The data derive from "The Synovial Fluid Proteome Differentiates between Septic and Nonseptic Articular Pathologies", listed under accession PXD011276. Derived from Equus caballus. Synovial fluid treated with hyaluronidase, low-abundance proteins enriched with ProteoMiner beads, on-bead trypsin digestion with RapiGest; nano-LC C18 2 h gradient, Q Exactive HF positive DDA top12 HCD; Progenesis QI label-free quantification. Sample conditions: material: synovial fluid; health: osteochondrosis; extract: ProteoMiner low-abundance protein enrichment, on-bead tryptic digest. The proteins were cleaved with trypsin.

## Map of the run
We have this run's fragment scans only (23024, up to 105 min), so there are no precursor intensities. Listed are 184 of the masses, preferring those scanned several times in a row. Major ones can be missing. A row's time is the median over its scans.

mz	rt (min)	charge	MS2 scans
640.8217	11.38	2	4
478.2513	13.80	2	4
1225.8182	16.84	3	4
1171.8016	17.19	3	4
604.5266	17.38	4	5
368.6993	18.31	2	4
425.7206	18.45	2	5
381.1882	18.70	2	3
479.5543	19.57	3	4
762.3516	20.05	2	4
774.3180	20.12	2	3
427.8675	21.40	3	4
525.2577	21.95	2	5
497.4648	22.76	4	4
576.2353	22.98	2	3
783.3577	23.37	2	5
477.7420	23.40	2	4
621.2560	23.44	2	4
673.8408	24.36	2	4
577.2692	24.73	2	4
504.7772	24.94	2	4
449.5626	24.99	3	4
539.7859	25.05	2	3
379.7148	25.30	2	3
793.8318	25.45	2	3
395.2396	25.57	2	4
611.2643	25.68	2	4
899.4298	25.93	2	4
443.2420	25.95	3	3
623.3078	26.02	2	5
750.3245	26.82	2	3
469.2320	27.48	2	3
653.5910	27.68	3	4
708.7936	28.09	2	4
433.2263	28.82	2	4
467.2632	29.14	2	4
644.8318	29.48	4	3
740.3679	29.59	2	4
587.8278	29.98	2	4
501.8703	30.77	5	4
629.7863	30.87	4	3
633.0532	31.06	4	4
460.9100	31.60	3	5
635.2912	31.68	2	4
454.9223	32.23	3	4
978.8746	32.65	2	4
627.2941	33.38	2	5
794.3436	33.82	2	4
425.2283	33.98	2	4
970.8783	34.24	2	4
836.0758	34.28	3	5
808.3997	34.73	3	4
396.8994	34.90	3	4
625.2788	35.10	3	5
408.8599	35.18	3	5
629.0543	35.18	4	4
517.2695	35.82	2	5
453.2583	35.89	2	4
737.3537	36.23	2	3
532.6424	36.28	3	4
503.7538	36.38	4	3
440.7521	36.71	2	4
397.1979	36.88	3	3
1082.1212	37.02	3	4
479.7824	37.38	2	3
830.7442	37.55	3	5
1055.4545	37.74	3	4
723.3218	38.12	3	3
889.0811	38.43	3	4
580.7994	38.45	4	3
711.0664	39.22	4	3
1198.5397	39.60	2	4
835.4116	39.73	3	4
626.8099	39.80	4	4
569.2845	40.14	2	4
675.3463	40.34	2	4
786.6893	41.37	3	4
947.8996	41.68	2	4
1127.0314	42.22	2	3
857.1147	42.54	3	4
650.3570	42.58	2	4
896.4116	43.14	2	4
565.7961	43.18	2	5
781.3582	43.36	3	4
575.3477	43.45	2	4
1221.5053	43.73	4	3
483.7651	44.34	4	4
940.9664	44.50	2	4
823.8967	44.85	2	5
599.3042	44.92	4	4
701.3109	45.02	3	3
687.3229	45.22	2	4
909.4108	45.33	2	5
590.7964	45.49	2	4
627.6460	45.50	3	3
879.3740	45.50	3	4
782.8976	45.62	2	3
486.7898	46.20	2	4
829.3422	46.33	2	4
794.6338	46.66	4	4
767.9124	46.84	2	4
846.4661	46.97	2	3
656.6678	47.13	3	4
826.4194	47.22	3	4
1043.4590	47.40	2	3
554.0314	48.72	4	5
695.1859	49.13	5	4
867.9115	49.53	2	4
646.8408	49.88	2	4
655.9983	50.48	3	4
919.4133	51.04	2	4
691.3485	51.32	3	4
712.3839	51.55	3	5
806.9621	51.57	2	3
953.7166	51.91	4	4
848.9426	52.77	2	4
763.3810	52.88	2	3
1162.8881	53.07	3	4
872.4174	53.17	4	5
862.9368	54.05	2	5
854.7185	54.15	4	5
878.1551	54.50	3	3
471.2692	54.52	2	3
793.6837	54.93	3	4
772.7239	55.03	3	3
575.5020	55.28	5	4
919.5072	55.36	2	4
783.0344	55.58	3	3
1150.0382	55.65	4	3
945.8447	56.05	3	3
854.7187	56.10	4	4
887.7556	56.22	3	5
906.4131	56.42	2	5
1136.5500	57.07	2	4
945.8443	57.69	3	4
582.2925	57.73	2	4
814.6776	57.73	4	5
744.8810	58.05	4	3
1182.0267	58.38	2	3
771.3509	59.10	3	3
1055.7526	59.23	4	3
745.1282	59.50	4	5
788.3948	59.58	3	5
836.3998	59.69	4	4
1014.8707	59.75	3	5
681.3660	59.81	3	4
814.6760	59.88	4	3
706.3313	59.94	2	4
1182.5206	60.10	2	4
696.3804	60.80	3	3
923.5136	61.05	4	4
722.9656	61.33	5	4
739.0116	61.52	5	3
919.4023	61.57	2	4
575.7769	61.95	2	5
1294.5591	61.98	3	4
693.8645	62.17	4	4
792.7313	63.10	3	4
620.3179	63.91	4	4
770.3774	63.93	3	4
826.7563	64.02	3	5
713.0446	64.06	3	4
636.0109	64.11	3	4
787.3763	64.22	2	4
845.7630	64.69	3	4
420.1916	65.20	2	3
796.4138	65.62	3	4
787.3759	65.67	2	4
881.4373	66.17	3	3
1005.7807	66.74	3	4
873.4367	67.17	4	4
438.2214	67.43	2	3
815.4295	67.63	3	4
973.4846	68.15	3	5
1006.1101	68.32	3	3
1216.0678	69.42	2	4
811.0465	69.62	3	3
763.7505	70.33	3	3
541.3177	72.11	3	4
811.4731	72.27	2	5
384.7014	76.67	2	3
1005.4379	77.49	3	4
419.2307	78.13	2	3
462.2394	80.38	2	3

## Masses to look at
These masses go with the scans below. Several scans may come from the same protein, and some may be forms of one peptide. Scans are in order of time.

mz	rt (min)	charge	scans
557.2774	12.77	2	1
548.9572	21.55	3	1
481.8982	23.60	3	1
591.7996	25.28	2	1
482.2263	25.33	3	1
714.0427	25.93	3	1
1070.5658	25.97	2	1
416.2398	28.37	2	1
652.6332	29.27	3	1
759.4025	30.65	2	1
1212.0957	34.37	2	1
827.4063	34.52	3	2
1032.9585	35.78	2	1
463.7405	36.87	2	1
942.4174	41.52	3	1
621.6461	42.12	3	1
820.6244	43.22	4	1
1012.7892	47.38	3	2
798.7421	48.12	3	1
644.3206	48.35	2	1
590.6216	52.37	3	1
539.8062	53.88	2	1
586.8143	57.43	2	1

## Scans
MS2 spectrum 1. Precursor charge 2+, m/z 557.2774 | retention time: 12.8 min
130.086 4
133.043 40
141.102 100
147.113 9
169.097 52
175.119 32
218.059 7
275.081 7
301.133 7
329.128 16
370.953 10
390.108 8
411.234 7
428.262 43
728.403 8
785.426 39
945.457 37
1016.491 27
Proposed sequence: PAC[+57.0215]GGDKPGVR
Reliability: 0.99
Next best: none in contention
Source protein: Aggrecan core protein (ACAN, F7C3C6)
Peak annotations:
175.119  y1
428.262  y4
728.403  y7
785.426  y8
945.457  y9
1016.491  y10
169.097  b2
329.128  b3
411.234  y4-NH3
141.102  a2
301.133  a3
218.059  int(C[+57.0215]G)
275.081  int(C[+57.0215]GG)
390.108  int(C[+57.0215]GGD)
133.043  immonium C(cam)

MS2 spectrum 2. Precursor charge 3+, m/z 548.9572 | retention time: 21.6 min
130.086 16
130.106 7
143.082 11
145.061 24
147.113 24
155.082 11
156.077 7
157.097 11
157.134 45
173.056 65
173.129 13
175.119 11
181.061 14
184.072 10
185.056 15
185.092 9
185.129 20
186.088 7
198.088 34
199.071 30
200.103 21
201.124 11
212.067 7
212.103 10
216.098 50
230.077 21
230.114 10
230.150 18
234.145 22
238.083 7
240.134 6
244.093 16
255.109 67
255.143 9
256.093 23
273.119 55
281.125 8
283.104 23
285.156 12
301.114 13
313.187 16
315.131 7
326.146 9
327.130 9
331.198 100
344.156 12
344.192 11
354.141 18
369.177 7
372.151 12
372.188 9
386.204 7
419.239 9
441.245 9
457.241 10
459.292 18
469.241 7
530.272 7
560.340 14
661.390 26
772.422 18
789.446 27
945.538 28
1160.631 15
Proposed sequence: GN[+0.9840]GAAISQGVQTTKPSK
Reliability: 0.98
Next best: none in contention
Source protein: a variant or close relative of Immmunoglobulin lambda light chain variable region (IGL, A0A0A1E981)
Peak annotations:
147.113  y1
234.145  y2
331.198  y3
459.292  y4
230.150  y4(2+)
560.340  y5
661.390  y6
789.446  y7
945.538  y9
1160.631  y11
173.056  b2
230.077  b3
301.114  b4
372.151  b5
130.086  y1-NH3
313.187  y3-H2O
157.097  y3-H2O(2+)
772.422  y7-NH3
212.067  b3-H2O
283.104  b4-H2O
354.141  b5-H2O
145.061  a2
273.119  a4
344.156  a5
143.082  int(AA)
157.134  int(AI-CO)
173.129  int(IS-CO)
185.092  int(PS)
185.129  int(AI)
186.088  int(QG)
198.088  int(SQ-H2O)
200.103  int(GAA)
201.124  int(IS)
212.103  int(QT-H2O)
216.098  int(SQ)
230.114  int(QT)
244.093  int(N[+0.9840]GA)
285.156  int(QGV)
315.131  int(N[+0.9840]GAA)
372.188  int(SQGV)
386.204  int(ISQG)

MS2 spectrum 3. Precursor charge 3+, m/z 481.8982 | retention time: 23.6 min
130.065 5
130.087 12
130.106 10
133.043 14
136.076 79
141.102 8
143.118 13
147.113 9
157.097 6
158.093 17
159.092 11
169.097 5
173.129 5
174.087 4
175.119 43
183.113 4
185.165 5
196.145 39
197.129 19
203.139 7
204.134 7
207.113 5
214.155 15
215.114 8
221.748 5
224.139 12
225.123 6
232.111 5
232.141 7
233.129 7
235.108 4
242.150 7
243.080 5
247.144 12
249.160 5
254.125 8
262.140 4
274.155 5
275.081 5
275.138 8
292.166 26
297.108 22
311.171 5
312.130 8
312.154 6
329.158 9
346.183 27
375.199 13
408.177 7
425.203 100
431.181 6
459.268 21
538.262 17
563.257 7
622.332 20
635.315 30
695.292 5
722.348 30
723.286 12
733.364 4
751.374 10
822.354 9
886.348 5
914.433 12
Proposed sequence: VC[+57.0215]NRYEYLNGR
Reliability: 0.99
Next best: none in contention
Source protein: Plasminogen (PLG, A0A9L0SQ87)
Peak annotations:
175.119  y1
232.141  y2
346.183  y3
459.268  y4
622.332  y5
751.374  y6
914.433  y7
822.354  b6
158.093  y1-NH3
215.114  y2-NH3
329.158  y3-NH3
733.364  y6-H2O
232.111  a2
431.181  int(C[+57.0215]NR)
563.257  int(NRYE)
133.043  immonium C(cam)
136.076  immonium Y
Another precursor seems to contribute: QLSPYAER, 2+, precursor 482.25. Ions: b2 242.150, y3 375.199, y4 538.262, y5 635.315, y6 722.348

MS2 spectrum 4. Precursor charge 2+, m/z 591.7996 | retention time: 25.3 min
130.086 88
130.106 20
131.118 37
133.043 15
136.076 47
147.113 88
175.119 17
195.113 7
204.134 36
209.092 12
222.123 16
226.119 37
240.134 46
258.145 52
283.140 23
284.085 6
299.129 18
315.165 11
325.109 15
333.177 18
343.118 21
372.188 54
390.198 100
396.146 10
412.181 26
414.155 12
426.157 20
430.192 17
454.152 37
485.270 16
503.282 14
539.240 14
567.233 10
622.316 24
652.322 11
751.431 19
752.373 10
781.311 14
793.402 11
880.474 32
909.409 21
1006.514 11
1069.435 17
Proposed sequence: GDKELLIGGEK with an aluminium ion in place of three protons (+23.958 Da); the site is not settled
Reliability: 0.90
Next best: none in contention
Source protein: Fibrinogen alpha chain (FGA, A0A3Q2HTG2)
Peak annotations:
147.113  y1
333.177  y3
390.198  y4
503.282  y5
325.109  b3
454.152  b4
567.233  b5
793.402  b7
130.086  y1-NH3
258.145  y2-H2O
315.165  y3-H2O
372.188  y4-H2O
485.270  y5-H2O
426.157  a4
539.240  a5

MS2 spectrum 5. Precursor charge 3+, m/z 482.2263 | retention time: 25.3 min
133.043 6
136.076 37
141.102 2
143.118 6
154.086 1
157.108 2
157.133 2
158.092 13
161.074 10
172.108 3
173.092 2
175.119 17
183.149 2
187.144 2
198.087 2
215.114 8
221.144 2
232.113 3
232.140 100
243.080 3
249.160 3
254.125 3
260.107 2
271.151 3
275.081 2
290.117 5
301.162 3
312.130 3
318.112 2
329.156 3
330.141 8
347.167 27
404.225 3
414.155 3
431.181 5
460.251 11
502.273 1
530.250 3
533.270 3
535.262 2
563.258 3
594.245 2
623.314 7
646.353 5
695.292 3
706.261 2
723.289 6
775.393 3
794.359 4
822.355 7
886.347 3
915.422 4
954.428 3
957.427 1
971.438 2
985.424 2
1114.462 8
Against scan 3, the neutral mass is about 0.98 Da heavier. The peaks in common include that scan's b6, y1 and y2. Shifted by that mass: scan 3's y3 to 347.167, y4 to 460.251, y5 to 623.314, y7 to 915.422.
Proposed sequence: VC[+57.0215]NRYEYLN[+0.9840]GR
Reliability: 0.99
Next best: none in contention
Source protein: Plasminogen (PLG, A0A9L0SQ87)
Peak annotations:
175.119  y1
232.140  y2
347.167  y3
460.251  y4
623.314  y5
915.422  y7
260.107  b2
530.250  b4
822.355  b6
985.424  b7
157.108  y1-H2O
158.092  y1-NH3
215.114  y2-NH3
329.156  y3-H2O
330.141  y3-NH3
232.113  a2
794.359  a6
957.427  a7
271.151  int(NR)
275.081  int(C[+57.0215]N)
431.181  int(C[+57.0215]NR)
563.258  int(NRYE)
594.245  int(C[+57.0215]NRY)
133.043  immonium C(cam)
136.076  immonium Y

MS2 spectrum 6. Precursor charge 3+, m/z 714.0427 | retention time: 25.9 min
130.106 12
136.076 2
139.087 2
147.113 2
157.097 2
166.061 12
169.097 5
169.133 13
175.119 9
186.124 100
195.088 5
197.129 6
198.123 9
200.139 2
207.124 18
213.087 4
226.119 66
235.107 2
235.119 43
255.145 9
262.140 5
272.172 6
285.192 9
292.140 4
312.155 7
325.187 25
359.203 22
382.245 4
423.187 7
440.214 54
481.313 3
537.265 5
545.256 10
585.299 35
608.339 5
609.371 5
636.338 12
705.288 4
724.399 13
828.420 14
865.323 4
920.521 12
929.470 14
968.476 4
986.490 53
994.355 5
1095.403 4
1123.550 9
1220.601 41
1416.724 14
Proposed sequence: VGKPQVDPVPHGTGSVPESPR
Reliability: 0.99
Next best: none in contention
Source protein: Fibrinogen alpha chain (FGA, A0A3Q2HTG2)
Peak annotations:
175.119  y1
272.172  y2
359.203  y3
585.299  y5
828.420  y8
929.470  y9
986.490  y10
1123.550  y11
1220.601  y12
1416.724  y14
157.097  b2
285.192  b3
382.245  b4
609.371  b6
724.399  b7
920.521  b9
255.145  y2-NH3
968.476  y10-H2O
139.087  b2-H2O
292.140  int(PHG)
312.155  int(VDP)
325.187  int(PQV)
440.214  int(PQVD)
537.265  int(PQVDP)
636.338  int(PQVDPV)
Another precursor seems to contribute: ADFTEC[+57.0215]C[+57.0215]PADDK, 2+, precursor 714.77. Ions: y1 147.113, y2 262.140, y5 545.256, y6 705.288, y7 865.323, y8 994.355, y9 1095.403

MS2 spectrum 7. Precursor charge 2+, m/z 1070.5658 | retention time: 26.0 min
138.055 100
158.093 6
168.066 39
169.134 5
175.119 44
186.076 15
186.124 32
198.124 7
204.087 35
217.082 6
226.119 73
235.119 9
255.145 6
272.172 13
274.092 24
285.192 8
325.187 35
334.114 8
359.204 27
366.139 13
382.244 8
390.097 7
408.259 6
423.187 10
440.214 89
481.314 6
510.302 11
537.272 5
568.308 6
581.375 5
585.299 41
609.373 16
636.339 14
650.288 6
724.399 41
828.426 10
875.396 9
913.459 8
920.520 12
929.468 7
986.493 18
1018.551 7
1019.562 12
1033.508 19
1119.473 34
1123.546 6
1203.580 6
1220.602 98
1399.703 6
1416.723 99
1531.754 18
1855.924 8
Same neutral mass as scan 6, at another charge and at about the same time. Shared peaks include that scan's y3, y5, y8, y9, y10, y11, y12 and y14.
Proposed sequence: VGKPQVDPVPHGTGSVPESPR
Reliability: 0.99
Next best: none in contention
Source protein: Fibrinogen alpha chain (FGA, A0A3Q2HTG2)
Peak annotations:
175.119  y1
272.172  y2
359.204  y3
585.299  y5
828.426  y8
929.468  y9
986.493  y10
1123.546  y11
1220.602  y12
1416.723  y14
1531.754  y15
1855.924  y18
285.192  b3
382.244  b4
510.302  b5
609.373  b6
724.399  b7
920.520  b9
158.093  y1-NH3
255.145  y2-NH3
1203.580  y12-NH3
1399.703  y14-NH3
581.375  a6
186.124  int(GK)
198.124  int(PQ-CO)
217.082  int(ES)
226.119  int(PQ)
235.119  int(PH)
325.187  int(PQV)
440.214  int(PQVD)
636.339  int(PQVDPV)

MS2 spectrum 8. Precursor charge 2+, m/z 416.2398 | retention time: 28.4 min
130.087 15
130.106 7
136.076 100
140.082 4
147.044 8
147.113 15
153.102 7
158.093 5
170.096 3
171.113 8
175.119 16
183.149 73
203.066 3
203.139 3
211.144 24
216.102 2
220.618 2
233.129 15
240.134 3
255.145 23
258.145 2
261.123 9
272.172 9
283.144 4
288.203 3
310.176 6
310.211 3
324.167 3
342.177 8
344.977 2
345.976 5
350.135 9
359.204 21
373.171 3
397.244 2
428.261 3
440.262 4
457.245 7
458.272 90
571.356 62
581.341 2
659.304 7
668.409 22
Proposed sequence: YPIVSPR
Reliability: 0.99
Next best: none in contention
Source protein: Aggrecan core protein (ACAN, F7C3C6)
Peak annotations:
175.119  y1
272.172  y2
359.204  y3
458.272  y4
571.356  y5
668.409  y6
261.123  b2
158.093  y1-NH3
255.145  y2-NH3
342.177  y3-NH3
440.262  y4-H2O
233.129  a2
183.149  int(PI-CO)
211.144  int(PI)
310.211  int(PIV)
397.244  int(PIVS)
136.076  immonium Y

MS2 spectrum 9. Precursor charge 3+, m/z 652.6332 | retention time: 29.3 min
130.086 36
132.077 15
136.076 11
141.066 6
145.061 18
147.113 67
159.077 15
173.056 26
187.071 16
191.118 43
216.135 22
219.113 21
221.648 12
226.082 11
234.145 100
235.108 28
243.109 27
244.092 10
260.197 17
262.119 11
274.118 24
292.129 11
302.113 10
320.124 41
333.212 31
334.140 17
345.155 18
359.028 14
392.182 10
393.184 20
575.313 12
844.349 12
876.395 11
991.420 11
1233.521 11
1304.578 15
Proposed sequence: GDFADAGNRDNTFNQVSK
Reliability: 0.90
Next best: none in contention
Source protein: Fibrinogen alpha chain (FGA, A0A3Q2HTG2)
Peak annotations:
147.113  y1
234.145  y2
333.212  y3
575.313  y5
173.056  b2
320.124  b3
130.086  y1-NH3
216.135  y2-H2O
302.113  b3-H2O
145.061  a2
292.129  a3
159.077  int(AD-CO)
187.071  int(AD)
191.118  int(FA-CO)
219.113  int(FA)
243.109  int(NQ)
244.092  int(DAG)
262.119  int(FN)
334.140  int(DFA)

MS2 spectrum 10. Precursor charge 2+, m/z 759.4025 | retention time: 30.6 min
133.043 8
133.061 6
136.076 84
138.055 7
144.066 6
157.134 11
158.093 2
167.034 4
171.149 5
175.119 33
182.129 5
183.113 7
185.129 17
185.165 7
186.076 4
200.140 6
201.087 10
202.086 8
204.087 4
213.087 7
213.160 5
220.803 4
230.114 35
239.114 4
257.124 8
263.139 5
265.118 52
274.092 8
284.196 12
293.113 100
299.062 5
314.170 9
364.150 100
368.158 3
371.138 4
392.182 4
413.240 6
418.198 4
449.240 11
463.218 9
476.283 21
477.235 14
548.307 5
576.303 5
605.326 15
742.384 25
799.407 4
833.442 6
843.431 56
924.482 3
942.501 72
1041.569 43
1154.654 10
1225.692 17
Proposed sequence: YEALVVTHESTIR
Reliability: 0.99
Next best: none in contention
Source protein: Fibrinogen gamma chain (FGG, F6W2Y1)
Peak annotations:
175.119  y1
476.283  y4
605.326  y5
742.384  y6
843.431  y7
942.501  y8
1041.569  y9
1154.654  y10
1225.692  y11
293.113  b2
364.150  b3
477.235  b4
576.303  b5
158.093  y1-NH3
924.482  y8-H2O
265.118  a2
449.240  a4
548.307  a5
157.134  int(AL-CO)
185.129  int(AL)
185.165  int(LV-CO)
201.087  int(EA)
213.160  int(LV)
239.114  int(TH)
284.196  int(ALV)
314.170  int(EAL)
368.158  int(THE)
413.240  int(EALV)
136.076  immonium Y

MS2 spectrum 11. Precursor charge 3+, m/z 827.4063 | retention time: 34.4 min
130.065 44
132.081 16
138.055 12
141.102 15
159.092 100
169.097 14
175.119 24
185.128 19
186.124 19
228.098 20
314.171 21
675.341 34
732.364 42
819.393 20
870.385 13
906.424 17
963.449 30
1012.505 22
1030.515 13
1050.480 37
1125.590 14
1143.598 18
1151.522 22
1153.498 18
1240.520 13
Proposed sequence: [+57.0215]-KPGSSGTLSASIWTSGSSGPGSASTR
Reliability: 0.40
Next best: none in contention
Source protein: Fibrinogen alpha chain (FGA, A0A3Q2HTG2), if the peptide is right
Peak annotations:
175.119  y1
675.341  y7
732.364  y8
819.393  y9
906.424  y10
963.449  y11
1050.480  y12
1151.522  y13
186.124  b1
1030.515  b11
1143.598  b12
1012.505  b11-H2O
1125.590  b12-H2O
159.092  immonium W

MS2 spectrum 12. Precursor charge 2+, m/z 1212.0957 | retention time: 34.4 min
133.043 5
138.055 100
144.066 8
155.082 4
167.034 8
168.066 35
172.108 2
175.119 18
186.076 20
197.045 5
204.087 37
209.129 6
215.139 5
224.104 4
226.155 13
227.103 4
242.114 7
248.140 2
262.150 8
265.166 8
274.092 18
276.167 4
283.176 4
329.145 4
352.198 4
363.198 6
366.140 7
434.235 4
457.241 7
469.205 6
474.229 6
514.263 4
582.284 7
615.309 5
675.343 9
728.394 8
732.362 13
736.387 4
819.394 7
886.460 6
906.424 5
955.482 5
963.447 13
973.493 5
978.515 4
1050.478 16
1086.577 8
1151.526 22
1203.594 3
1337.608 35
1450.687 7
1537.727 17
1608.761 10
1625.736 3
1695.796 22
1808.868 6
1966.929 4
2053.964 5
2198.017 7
Proposed sequence: KPGSSGTLSASIWTSGSSGPGSASTR
Reliability: 0.98
Next best: none in contention
Source protein: Fibrinogen alpha chain (FGA, A0A3Q2HTG2)
Peak annotations:
175.119  y1
276.167  y2
363.198  y3
434.235  y4
675.343  y7
732.362  y8
819.394  y9
906.424  y10
963.447  y11
1050.478  y12
1151.526  y13
1337.608  y14
1450.687  y15
1537.727  y16
1608.761  y17
1695.796  y18
1808.868  y19
1966.929  y21
2053.964  y22
2198.017  y24
226.155  b2
283.176  b3
457.241  b5
514.263  b6
615.309  b7
728.394  b8
886.460  b10
973.493  b11
1086.577  b12
209.129  b2-NH3
265.166  b3-H2O
352.198  b4-H2O
1203.594  prec-NH3(2+)
155.082  int(PG)
215.139  int(TL)
224.104  int(PGS-H2O)
242.114  int(PGS)
329.145  int(PGSS)

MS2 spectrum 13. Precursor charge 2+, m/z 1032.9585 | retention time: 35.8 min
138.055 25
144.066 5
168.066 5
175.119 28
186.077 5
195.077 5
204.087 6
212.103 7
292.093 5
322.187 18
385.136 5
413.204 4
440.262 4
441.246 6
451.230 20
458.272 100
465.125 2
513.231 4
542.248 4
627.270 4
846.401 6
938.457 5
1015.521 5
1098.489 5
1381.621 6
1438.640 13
Proposed sequence: NPDGDKGPWC[+57.0215]YTTDPSVR
Reliability: 0.90
Next best: none in contention
Source protein: Plasminogen (PLG, A0A9L0SQ87)
Peak annotations:
175.119  y1
458.272  y4
938.457  y8
1098.489  y9
1381.621  y11
1438.640  y12
212.103  b2
627.270  b6
440.262  y4-H2O
441.246  y4-NH3
195.077  b2-NH3
385.136  int(PDGD)
513.231  int(PDGDK)

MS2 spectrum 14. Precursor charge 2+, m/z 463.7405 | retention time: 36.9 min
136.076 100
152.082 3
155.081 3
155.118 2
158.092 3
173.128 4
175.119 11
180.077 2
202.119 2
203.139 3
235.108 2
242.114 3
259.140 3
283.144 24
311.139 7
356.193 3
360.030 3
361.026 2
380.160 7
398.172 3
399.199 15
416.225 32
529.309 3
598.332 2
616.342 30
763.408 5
Proposed sequence: YFSIPGSR
Reliability: 0.99
Next best: none in contention
Source protein: Sushi, nidogen and EGF-like domain-containing protein 1 (SNED1, F6RXB8)
Peak annotations:
175.119  y1
416.225  y4
529.309  y5
616.342  y6
763.408  y7
311.139  b2
398.172  b3
158.092  y1-NH3
399.199  y4-NH3
598.332  y6-H2O
380.160  b3-H2O
283.144  a2
155.081  int(PG)
235.108  int(FS)
242.114  int(PGS)
136.076  immonium Y

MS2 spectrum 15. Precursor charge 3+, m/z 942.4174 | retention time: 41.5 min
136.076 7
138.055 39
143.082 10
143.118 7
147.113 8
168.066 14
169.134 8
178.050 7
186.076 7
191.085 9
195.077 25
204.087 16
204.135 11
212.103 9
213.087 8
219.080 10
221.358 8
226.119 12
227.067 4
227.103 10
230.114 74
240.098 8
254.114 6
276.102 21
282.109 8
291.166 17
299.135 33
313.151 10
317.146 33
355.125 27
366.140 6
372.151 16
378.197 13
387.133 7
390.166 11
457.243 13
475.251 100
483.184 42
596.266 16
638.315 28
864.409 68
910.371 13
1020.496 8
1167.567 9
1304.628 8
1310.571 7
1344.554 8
Proposed sequence: TQSMGLGSDGFTDSHHFGVPEYPSSGK
Reliability: 0.90
Next best: none in contention
Source protein: Fibrinogen alpha chain (FGA, A0A3Q2HTG2)
Peak annotations:
147.113  y1
204.135  y2
291.166  y3
378.197  y4
475.251  y5
638.315  y6
864.409  y8
1020.496  y10
1167.567  y11
1304.628  y12
230.114  b2
317.146  b3
457.243  y5-H2O
212.103  b2-H2O
213.087  b2-NH3
299.135  b3-H2O
191.085  int(SM-CO)
219.080  int(SM)
227.103  int(PE)
276.102  int(SMG)
390.166  int(PEY)
136.076  immonium Y

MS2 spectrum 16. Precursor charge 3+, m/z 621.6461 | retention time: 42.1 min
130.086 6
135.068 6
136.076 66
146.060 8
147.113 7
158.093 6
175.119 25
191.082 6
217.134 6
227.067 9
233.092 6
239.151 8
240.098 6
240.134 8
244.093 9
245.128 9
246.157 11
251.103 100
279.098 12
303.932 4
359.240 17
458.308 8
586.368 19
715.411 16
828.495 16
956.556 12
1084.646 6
Proposed sequence: DYEDQQKQLEQVIAR
Reliability: 0.99
Next best: none in contention
Source protein: Fibrinogen alpha chain (FGA, A0A3Q2HTG2)
Peak annotations:
175.119  y1
246.157  y2
359.240  y3
458.308  y4
586.368  y5
715.411  y6
828.495  y7
956.556  y8
1084.646  y9
279.098  b2
158.093  y1-NH3
251.103  a2
244.093  int(DQ)
136.076  immonium Y

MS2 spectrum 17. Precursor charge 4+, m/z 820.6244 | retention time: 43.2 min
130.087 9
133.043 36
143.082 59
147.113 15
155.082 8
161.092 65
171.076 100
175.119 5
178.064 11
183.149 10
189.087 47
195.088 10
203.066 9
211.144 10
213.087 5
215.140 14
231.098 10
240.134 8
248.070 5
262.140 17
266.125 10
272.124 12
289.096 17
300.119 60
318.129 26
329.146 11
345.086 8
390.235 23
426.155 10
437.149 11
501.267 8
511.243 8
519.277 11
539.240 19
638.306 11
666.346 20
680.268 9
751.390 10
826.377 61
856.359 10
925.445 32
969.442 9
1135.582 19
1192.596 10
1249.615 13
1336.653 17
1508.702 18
Proposed sequence: STELC[+57.0215]AGHLVGGVDSC[+57.0215]QGDSGGPLVC[+57.0215]FEKDK
Reliability: 0.99
Next best: none in contention
Source protein: Plasminogen (PLG, A0A9L0SQ87)
Peak annotations:
147.113  y1
262.140  y2
390.235  y3
519.277  y4
666.346  y5
826.377  y6
925.445  y7
1135.582  y9
1192.596  y10
1249.615  y11
1336.653  y12
1508.702  y14
189.087  b2
318.129  b3
856.359  b8
969.442  b9
130.087  y1-NH3
501.267  y4-H2O
171.076  b2-H2O
300.119  b3-H2O
161.092  a2
155.082  int(GP)
183.149  int(PL-CO)
195.088  int(GH)
203.066  int(DS)
211.144  int(PL)
213.087  int(TE-H2O)
231.098  int(TE)
248.070  int(SC[+57.0215])
266.125  int(AGH)
272.124  int(GVD)
289.096  int(C[+57.0215]Q)
329.146  int(GGVD)
426.155  int(C[+57.0215]AGH)
437.149  int(C[+57.0215]FE)
133.043  immonium C(cam)

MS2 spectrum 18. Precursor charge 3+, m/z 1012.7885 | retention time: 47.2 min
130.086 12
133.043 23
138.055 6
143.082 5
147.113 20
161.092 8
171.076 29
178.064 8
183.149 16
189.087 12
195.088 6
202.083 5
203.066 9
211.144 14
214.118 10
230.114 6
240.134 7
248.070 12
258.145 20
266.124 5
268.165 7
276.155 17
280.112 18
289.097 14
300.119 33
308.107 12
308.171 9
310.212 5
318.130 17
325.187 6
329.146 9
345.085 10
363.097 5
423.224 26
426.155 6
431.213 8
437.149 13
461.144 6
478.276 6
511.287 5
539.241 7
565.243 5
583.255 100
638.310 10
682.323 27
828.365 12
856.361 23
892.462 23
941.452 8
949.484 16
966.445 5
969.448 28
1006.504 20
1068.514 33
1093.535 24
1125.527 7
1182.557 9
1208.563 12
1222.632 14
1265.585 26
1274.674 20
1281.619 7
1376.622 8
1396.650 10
Compared with scan 17, this peptide measures about 243.12 Da lighter. The peaks in common include scan 17's b2, b3, b8, b9 and y1. Moved by the same mass: that scan's y4 to 276.155 (y2 here), y5 to 423.224 (y3 here), y6 to 583.255 (y4 here), y7 to 682.323 (y5 here), y9 to 892.462 (y7 here).
Proposed sequence: STELC[+57.0215]AGHLVGGVDSC[+57.0215]QGDSGGPLVC[+57.0215]FEK
Reliability: 0.99
Next best: none in contention
Source protein: Plasminogen (PLG, A0A9L0SQ87)
Peak annotations:
147.113  y1
276.155  y2
423.224  y3
583.255  y4
682.323  y5
892.462  y7
949.484  y8
1006.504  y9
1093.535  y10
1208.563  y11
1265.585  y12
189.087  b2
318.130  b3
431.213  b4
856.361  b8
969.448  b9
1068.514  b10
1125.527  b11
1182.557  b12
1281.619  b13
1396.650  b14
130.086  y1-NH3
258.145  y2-H2O
565.243  y4-H2O
1376.622  y13-NH3
171.076  b2-H2O
300.119  b3-H2O
161.092  a2
828.365  a8
941.452  a9
183.149  int(PL-CO)
195.088  int(GH)
202.083  int(SGG)
203.066  int(DS)
211.144  int(PL)
214.118  int(VGG)
248.070  int(SC[+57.0215])
266.124  int(AGH)
268.165  int(GPL)
280.112  int(C[+57.0215]F-CO)
289.097  int(C[+57.0215]Q)
308.107  int(C[+57.0215]F)
308.171  int(GHL)
310.212  int(PLV)
325.187  int(GGPL)
329.146  int(GGVD)
345.085  int(DSC[+57.0215]-H2O)
363.097  int(DSC[+57.0215])
426.155  int(C[+57.0215]AGH)
437.149  int(C[+57.0215]FE)
461.144  int(C[+57.0215]QGD)
133.043  immonium C(cam)

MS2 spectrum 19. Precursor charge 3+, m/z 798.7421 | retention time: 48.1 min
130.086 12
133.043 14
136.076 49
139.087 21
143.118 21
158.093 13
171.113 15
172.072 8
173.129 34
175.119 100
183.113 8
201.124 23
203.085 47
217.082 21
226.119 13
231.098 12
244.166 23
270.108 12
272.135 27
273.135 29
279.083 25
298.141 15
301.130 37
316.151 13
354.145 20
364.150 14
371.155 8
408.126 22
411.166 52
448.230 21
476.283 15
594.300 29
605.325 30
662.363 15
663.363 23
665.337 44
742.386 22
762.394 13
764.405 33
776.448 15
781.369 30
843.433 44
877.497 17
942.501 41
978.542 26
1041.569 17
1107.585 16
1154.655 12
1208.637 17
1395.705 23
Compared with scan 10, this peptide measures about 876.41 Da heavier. Shared peaks include scan 10's y1, y4, y5, y6, y7, y8, y9 and y10.
Proposed sequence: M[+15.9949]MEEIVKYEALVVTHESTIR
Reliability: 0.60
Next best: MM[+15.9949]EEIVKYEALVVTHESTIR, 0.40
The fragments leave the site open.
Source protein: Fibrinogen gamma chain (FGG, F6W2Y1)
Peak annotations for the leading candidate:
175.119  y1
476.283  y4
605.325  y5
742.386  y6
843.433  y7
942.501  y8
1041.569  y9
1154.655  y10
279.083  b2
408.126  b3
158.093  y1-NH3
364.150  int(YEA)
136.076  immonium Y

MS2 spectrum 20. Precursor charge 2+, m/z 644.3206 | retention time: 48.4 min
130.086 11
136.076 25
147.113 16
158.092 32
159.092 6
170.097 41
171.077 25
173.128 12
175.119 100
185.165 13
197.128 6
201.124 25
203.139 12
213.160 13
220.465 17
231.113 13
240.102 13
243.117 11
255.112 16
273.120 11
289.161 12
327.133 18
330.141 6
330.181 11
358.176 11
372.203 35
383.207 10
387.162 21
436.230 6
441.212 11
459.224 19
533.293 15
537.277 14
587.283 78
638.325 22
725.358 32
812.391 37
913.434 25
Proposed sequence: QFVTSSTTFNR
Reliability: 0.99
Next best: none in contention
Source protein: Fibrinogen alpha chain (FGA, A0A3Q2HTG2)
Peak annotations:
175.119  y1
289.161  y2
436.230  y3
537.277  y4
638.325  y5
725.358  y6
812.391  y7
913.434  y8
158.092  y1-NH3
358.176  b3-NH3
459.224  b4-NH3

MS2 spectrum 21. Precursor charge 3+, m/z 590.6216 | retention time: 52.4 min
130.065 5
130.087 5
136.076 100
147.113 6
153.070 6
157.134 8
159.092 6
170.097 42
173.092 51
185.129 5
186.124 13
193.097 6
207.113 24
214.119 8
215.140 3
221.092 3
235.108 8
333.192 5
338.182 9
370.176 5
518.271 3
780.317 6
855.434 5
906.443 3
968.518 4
Proposed sequence: not identified

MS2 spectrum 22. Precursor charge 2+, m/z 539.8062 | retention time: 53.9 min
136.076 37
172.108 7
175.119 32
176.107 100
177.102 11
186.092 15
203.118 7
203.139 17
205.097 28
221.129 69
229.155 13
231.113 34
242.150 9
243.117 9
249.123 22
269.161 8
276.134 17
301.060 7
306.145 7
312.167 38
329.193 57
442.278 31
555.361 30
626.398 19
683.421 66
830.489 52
Proposed sequence: FTFGALLPGR
Reliability: 0.99
Next best: none in contention
Source protein: Sushi, nidogen and EGF-like domain-containing protein 1 (SNED1, F6RXB8)
Peak annotations:
175.119  y1
329.193  y3
442.278  y4
555.361  y5
626.398  y6
683.421  y7
830.489  y8
249.123  b2
312.167  y3-NH3
231.113  b2-H2O
221.129  a2
177.102  int(FG-CO)
205.097  int(FG)
242.150  int(GAL)
276.134  int(FGA)
306.145  int(TFG)

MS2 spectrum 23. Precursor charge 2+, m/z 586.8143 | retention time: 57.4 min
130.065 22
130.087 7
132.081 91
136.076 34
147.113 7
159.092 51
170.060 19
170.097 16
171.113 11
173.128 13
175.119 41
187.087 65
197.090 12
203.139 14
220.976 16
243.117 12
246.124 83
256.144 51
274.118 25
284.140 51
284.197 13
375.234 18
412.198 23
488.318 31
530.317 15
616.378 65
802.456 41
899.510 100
Proposed sequence: SWPWQISLR
Reliability: 0.98
Next best: none in contention
Source protein: Plasminogen (PLG, A0A9L0SQ87)
Peak annotations:
175.119  y1
375.234  y3
488.318  y4
616.378  y5
802.456  y6
899.510  y7
274.118  b2
246.124  a2
256.144  int(WP-CO)
284.140  int(WP)
412.198  int(PWQ)
159.092  immonium W

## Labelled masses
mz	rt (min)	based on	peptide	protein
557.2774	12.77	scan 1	PAC[+57.0215]GGDKPGVR	ACAN
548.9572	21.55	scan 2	GN[+0.9840]GAAISQGVQTTKPSK	a variant or close relative of IGL
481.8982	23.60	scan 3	VC[+57.0215]NRYEYLNGR	PLG
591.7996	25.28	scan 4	GDKELLIGGEK and an aluminium ion in place of three protons (+23.958 Da), position not fixed by the fragments	FGA
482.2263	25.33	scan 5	VC[+57.0215]NRYEYLN[+0.9840]GR	PLG
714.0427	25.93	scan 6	VGKPQVDPVPHGTGSVPESPR	FGA
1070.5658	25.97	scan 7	VGKPQVDPVPHGTGSVPESPR	FGA
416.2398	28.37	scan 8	YPIVSPR	ACAN
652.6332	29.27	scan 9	GDFADAGNRDNTFNQVSK	FGA
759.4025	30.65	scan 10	YEALVVTHESTIR	FGG
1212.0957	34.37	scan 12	KPGSSGTLSASIWTSGSSGPGSASTR	FGA
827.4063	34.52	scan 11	[+57.0215]-KPGSSGTLSASIWTSGSSGPGSASTR (only a guess)	FGA, if the peptide is right
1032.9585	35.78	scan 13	NPDGDKGPWC[+57.0215]YTTDPSVR	PLG
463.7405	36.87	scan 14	YFSIPGSR	SNED1
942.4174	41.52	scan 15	TQSMGLGSDGFTDSHHFGVPEYPSSGK	FGA
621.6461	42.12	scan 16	DYEDQQKQLEQVIAR	FGA
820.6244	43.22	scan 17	STELC[+57.0215]AGHLVGGVDSC[+57.0215]QGDSGGPLVC[+57.0215]FEKDK	PLG
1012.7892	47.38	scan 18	STELC[+57.0215]AGHLVGGVDSC[+57.0215]QGDSGGPLVC[+57.0215]FEK	PLG
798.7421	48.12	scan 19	M[+15.9949]MEEIVKYEALVVTHESTIR (site uncertain)	FGG
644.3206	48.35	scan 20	QFVTSSTTFNR	FGA
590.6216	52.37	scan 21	no label	-
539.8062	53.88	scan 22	FTFGALLPGR	SNED1
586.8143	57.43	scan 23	SWPWQISLR	PLG

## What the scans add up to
- Scans 1 and 8: 2 peptides of Aggrecan core protein (ACAN, F7C3C6). These scans cover residues 542-548 and 647-657 of its 2665 residues.
- Scans 3, 5, 13, 17, 18 and 23: 5 peptides of Plasminogen (PLG, A0A9L0SQ87). These scans cover residues 495-512, 659-667, 796-806 and 809-839 of its 878 residues.
- Scans 4, 6, 7, 9, 12, 15, 16 and 20: 7 peptides of Fibrinogen alpha chain (FGA, A0A3Q2HTG2). These scans cover residues 112-129, 193-207, 264-284, 386-411, 544-554, 636-662 and 669-679 of its 733 residues. Scan 11 may belong here too.
- Scans 10 and 19: 2 peptides of Fibrinogen gamma chain (FGG, F6W2Y1). These scans cover residues 115-134 of its 444 residues.
- Scans 14 and 22: 2 peptides of Sushi, nidogen and EGF-like domain-containing protein 1 (SNED1, F6RXB8). These scans cover residues 225-232 and 1069-1078 of its 1421 residues.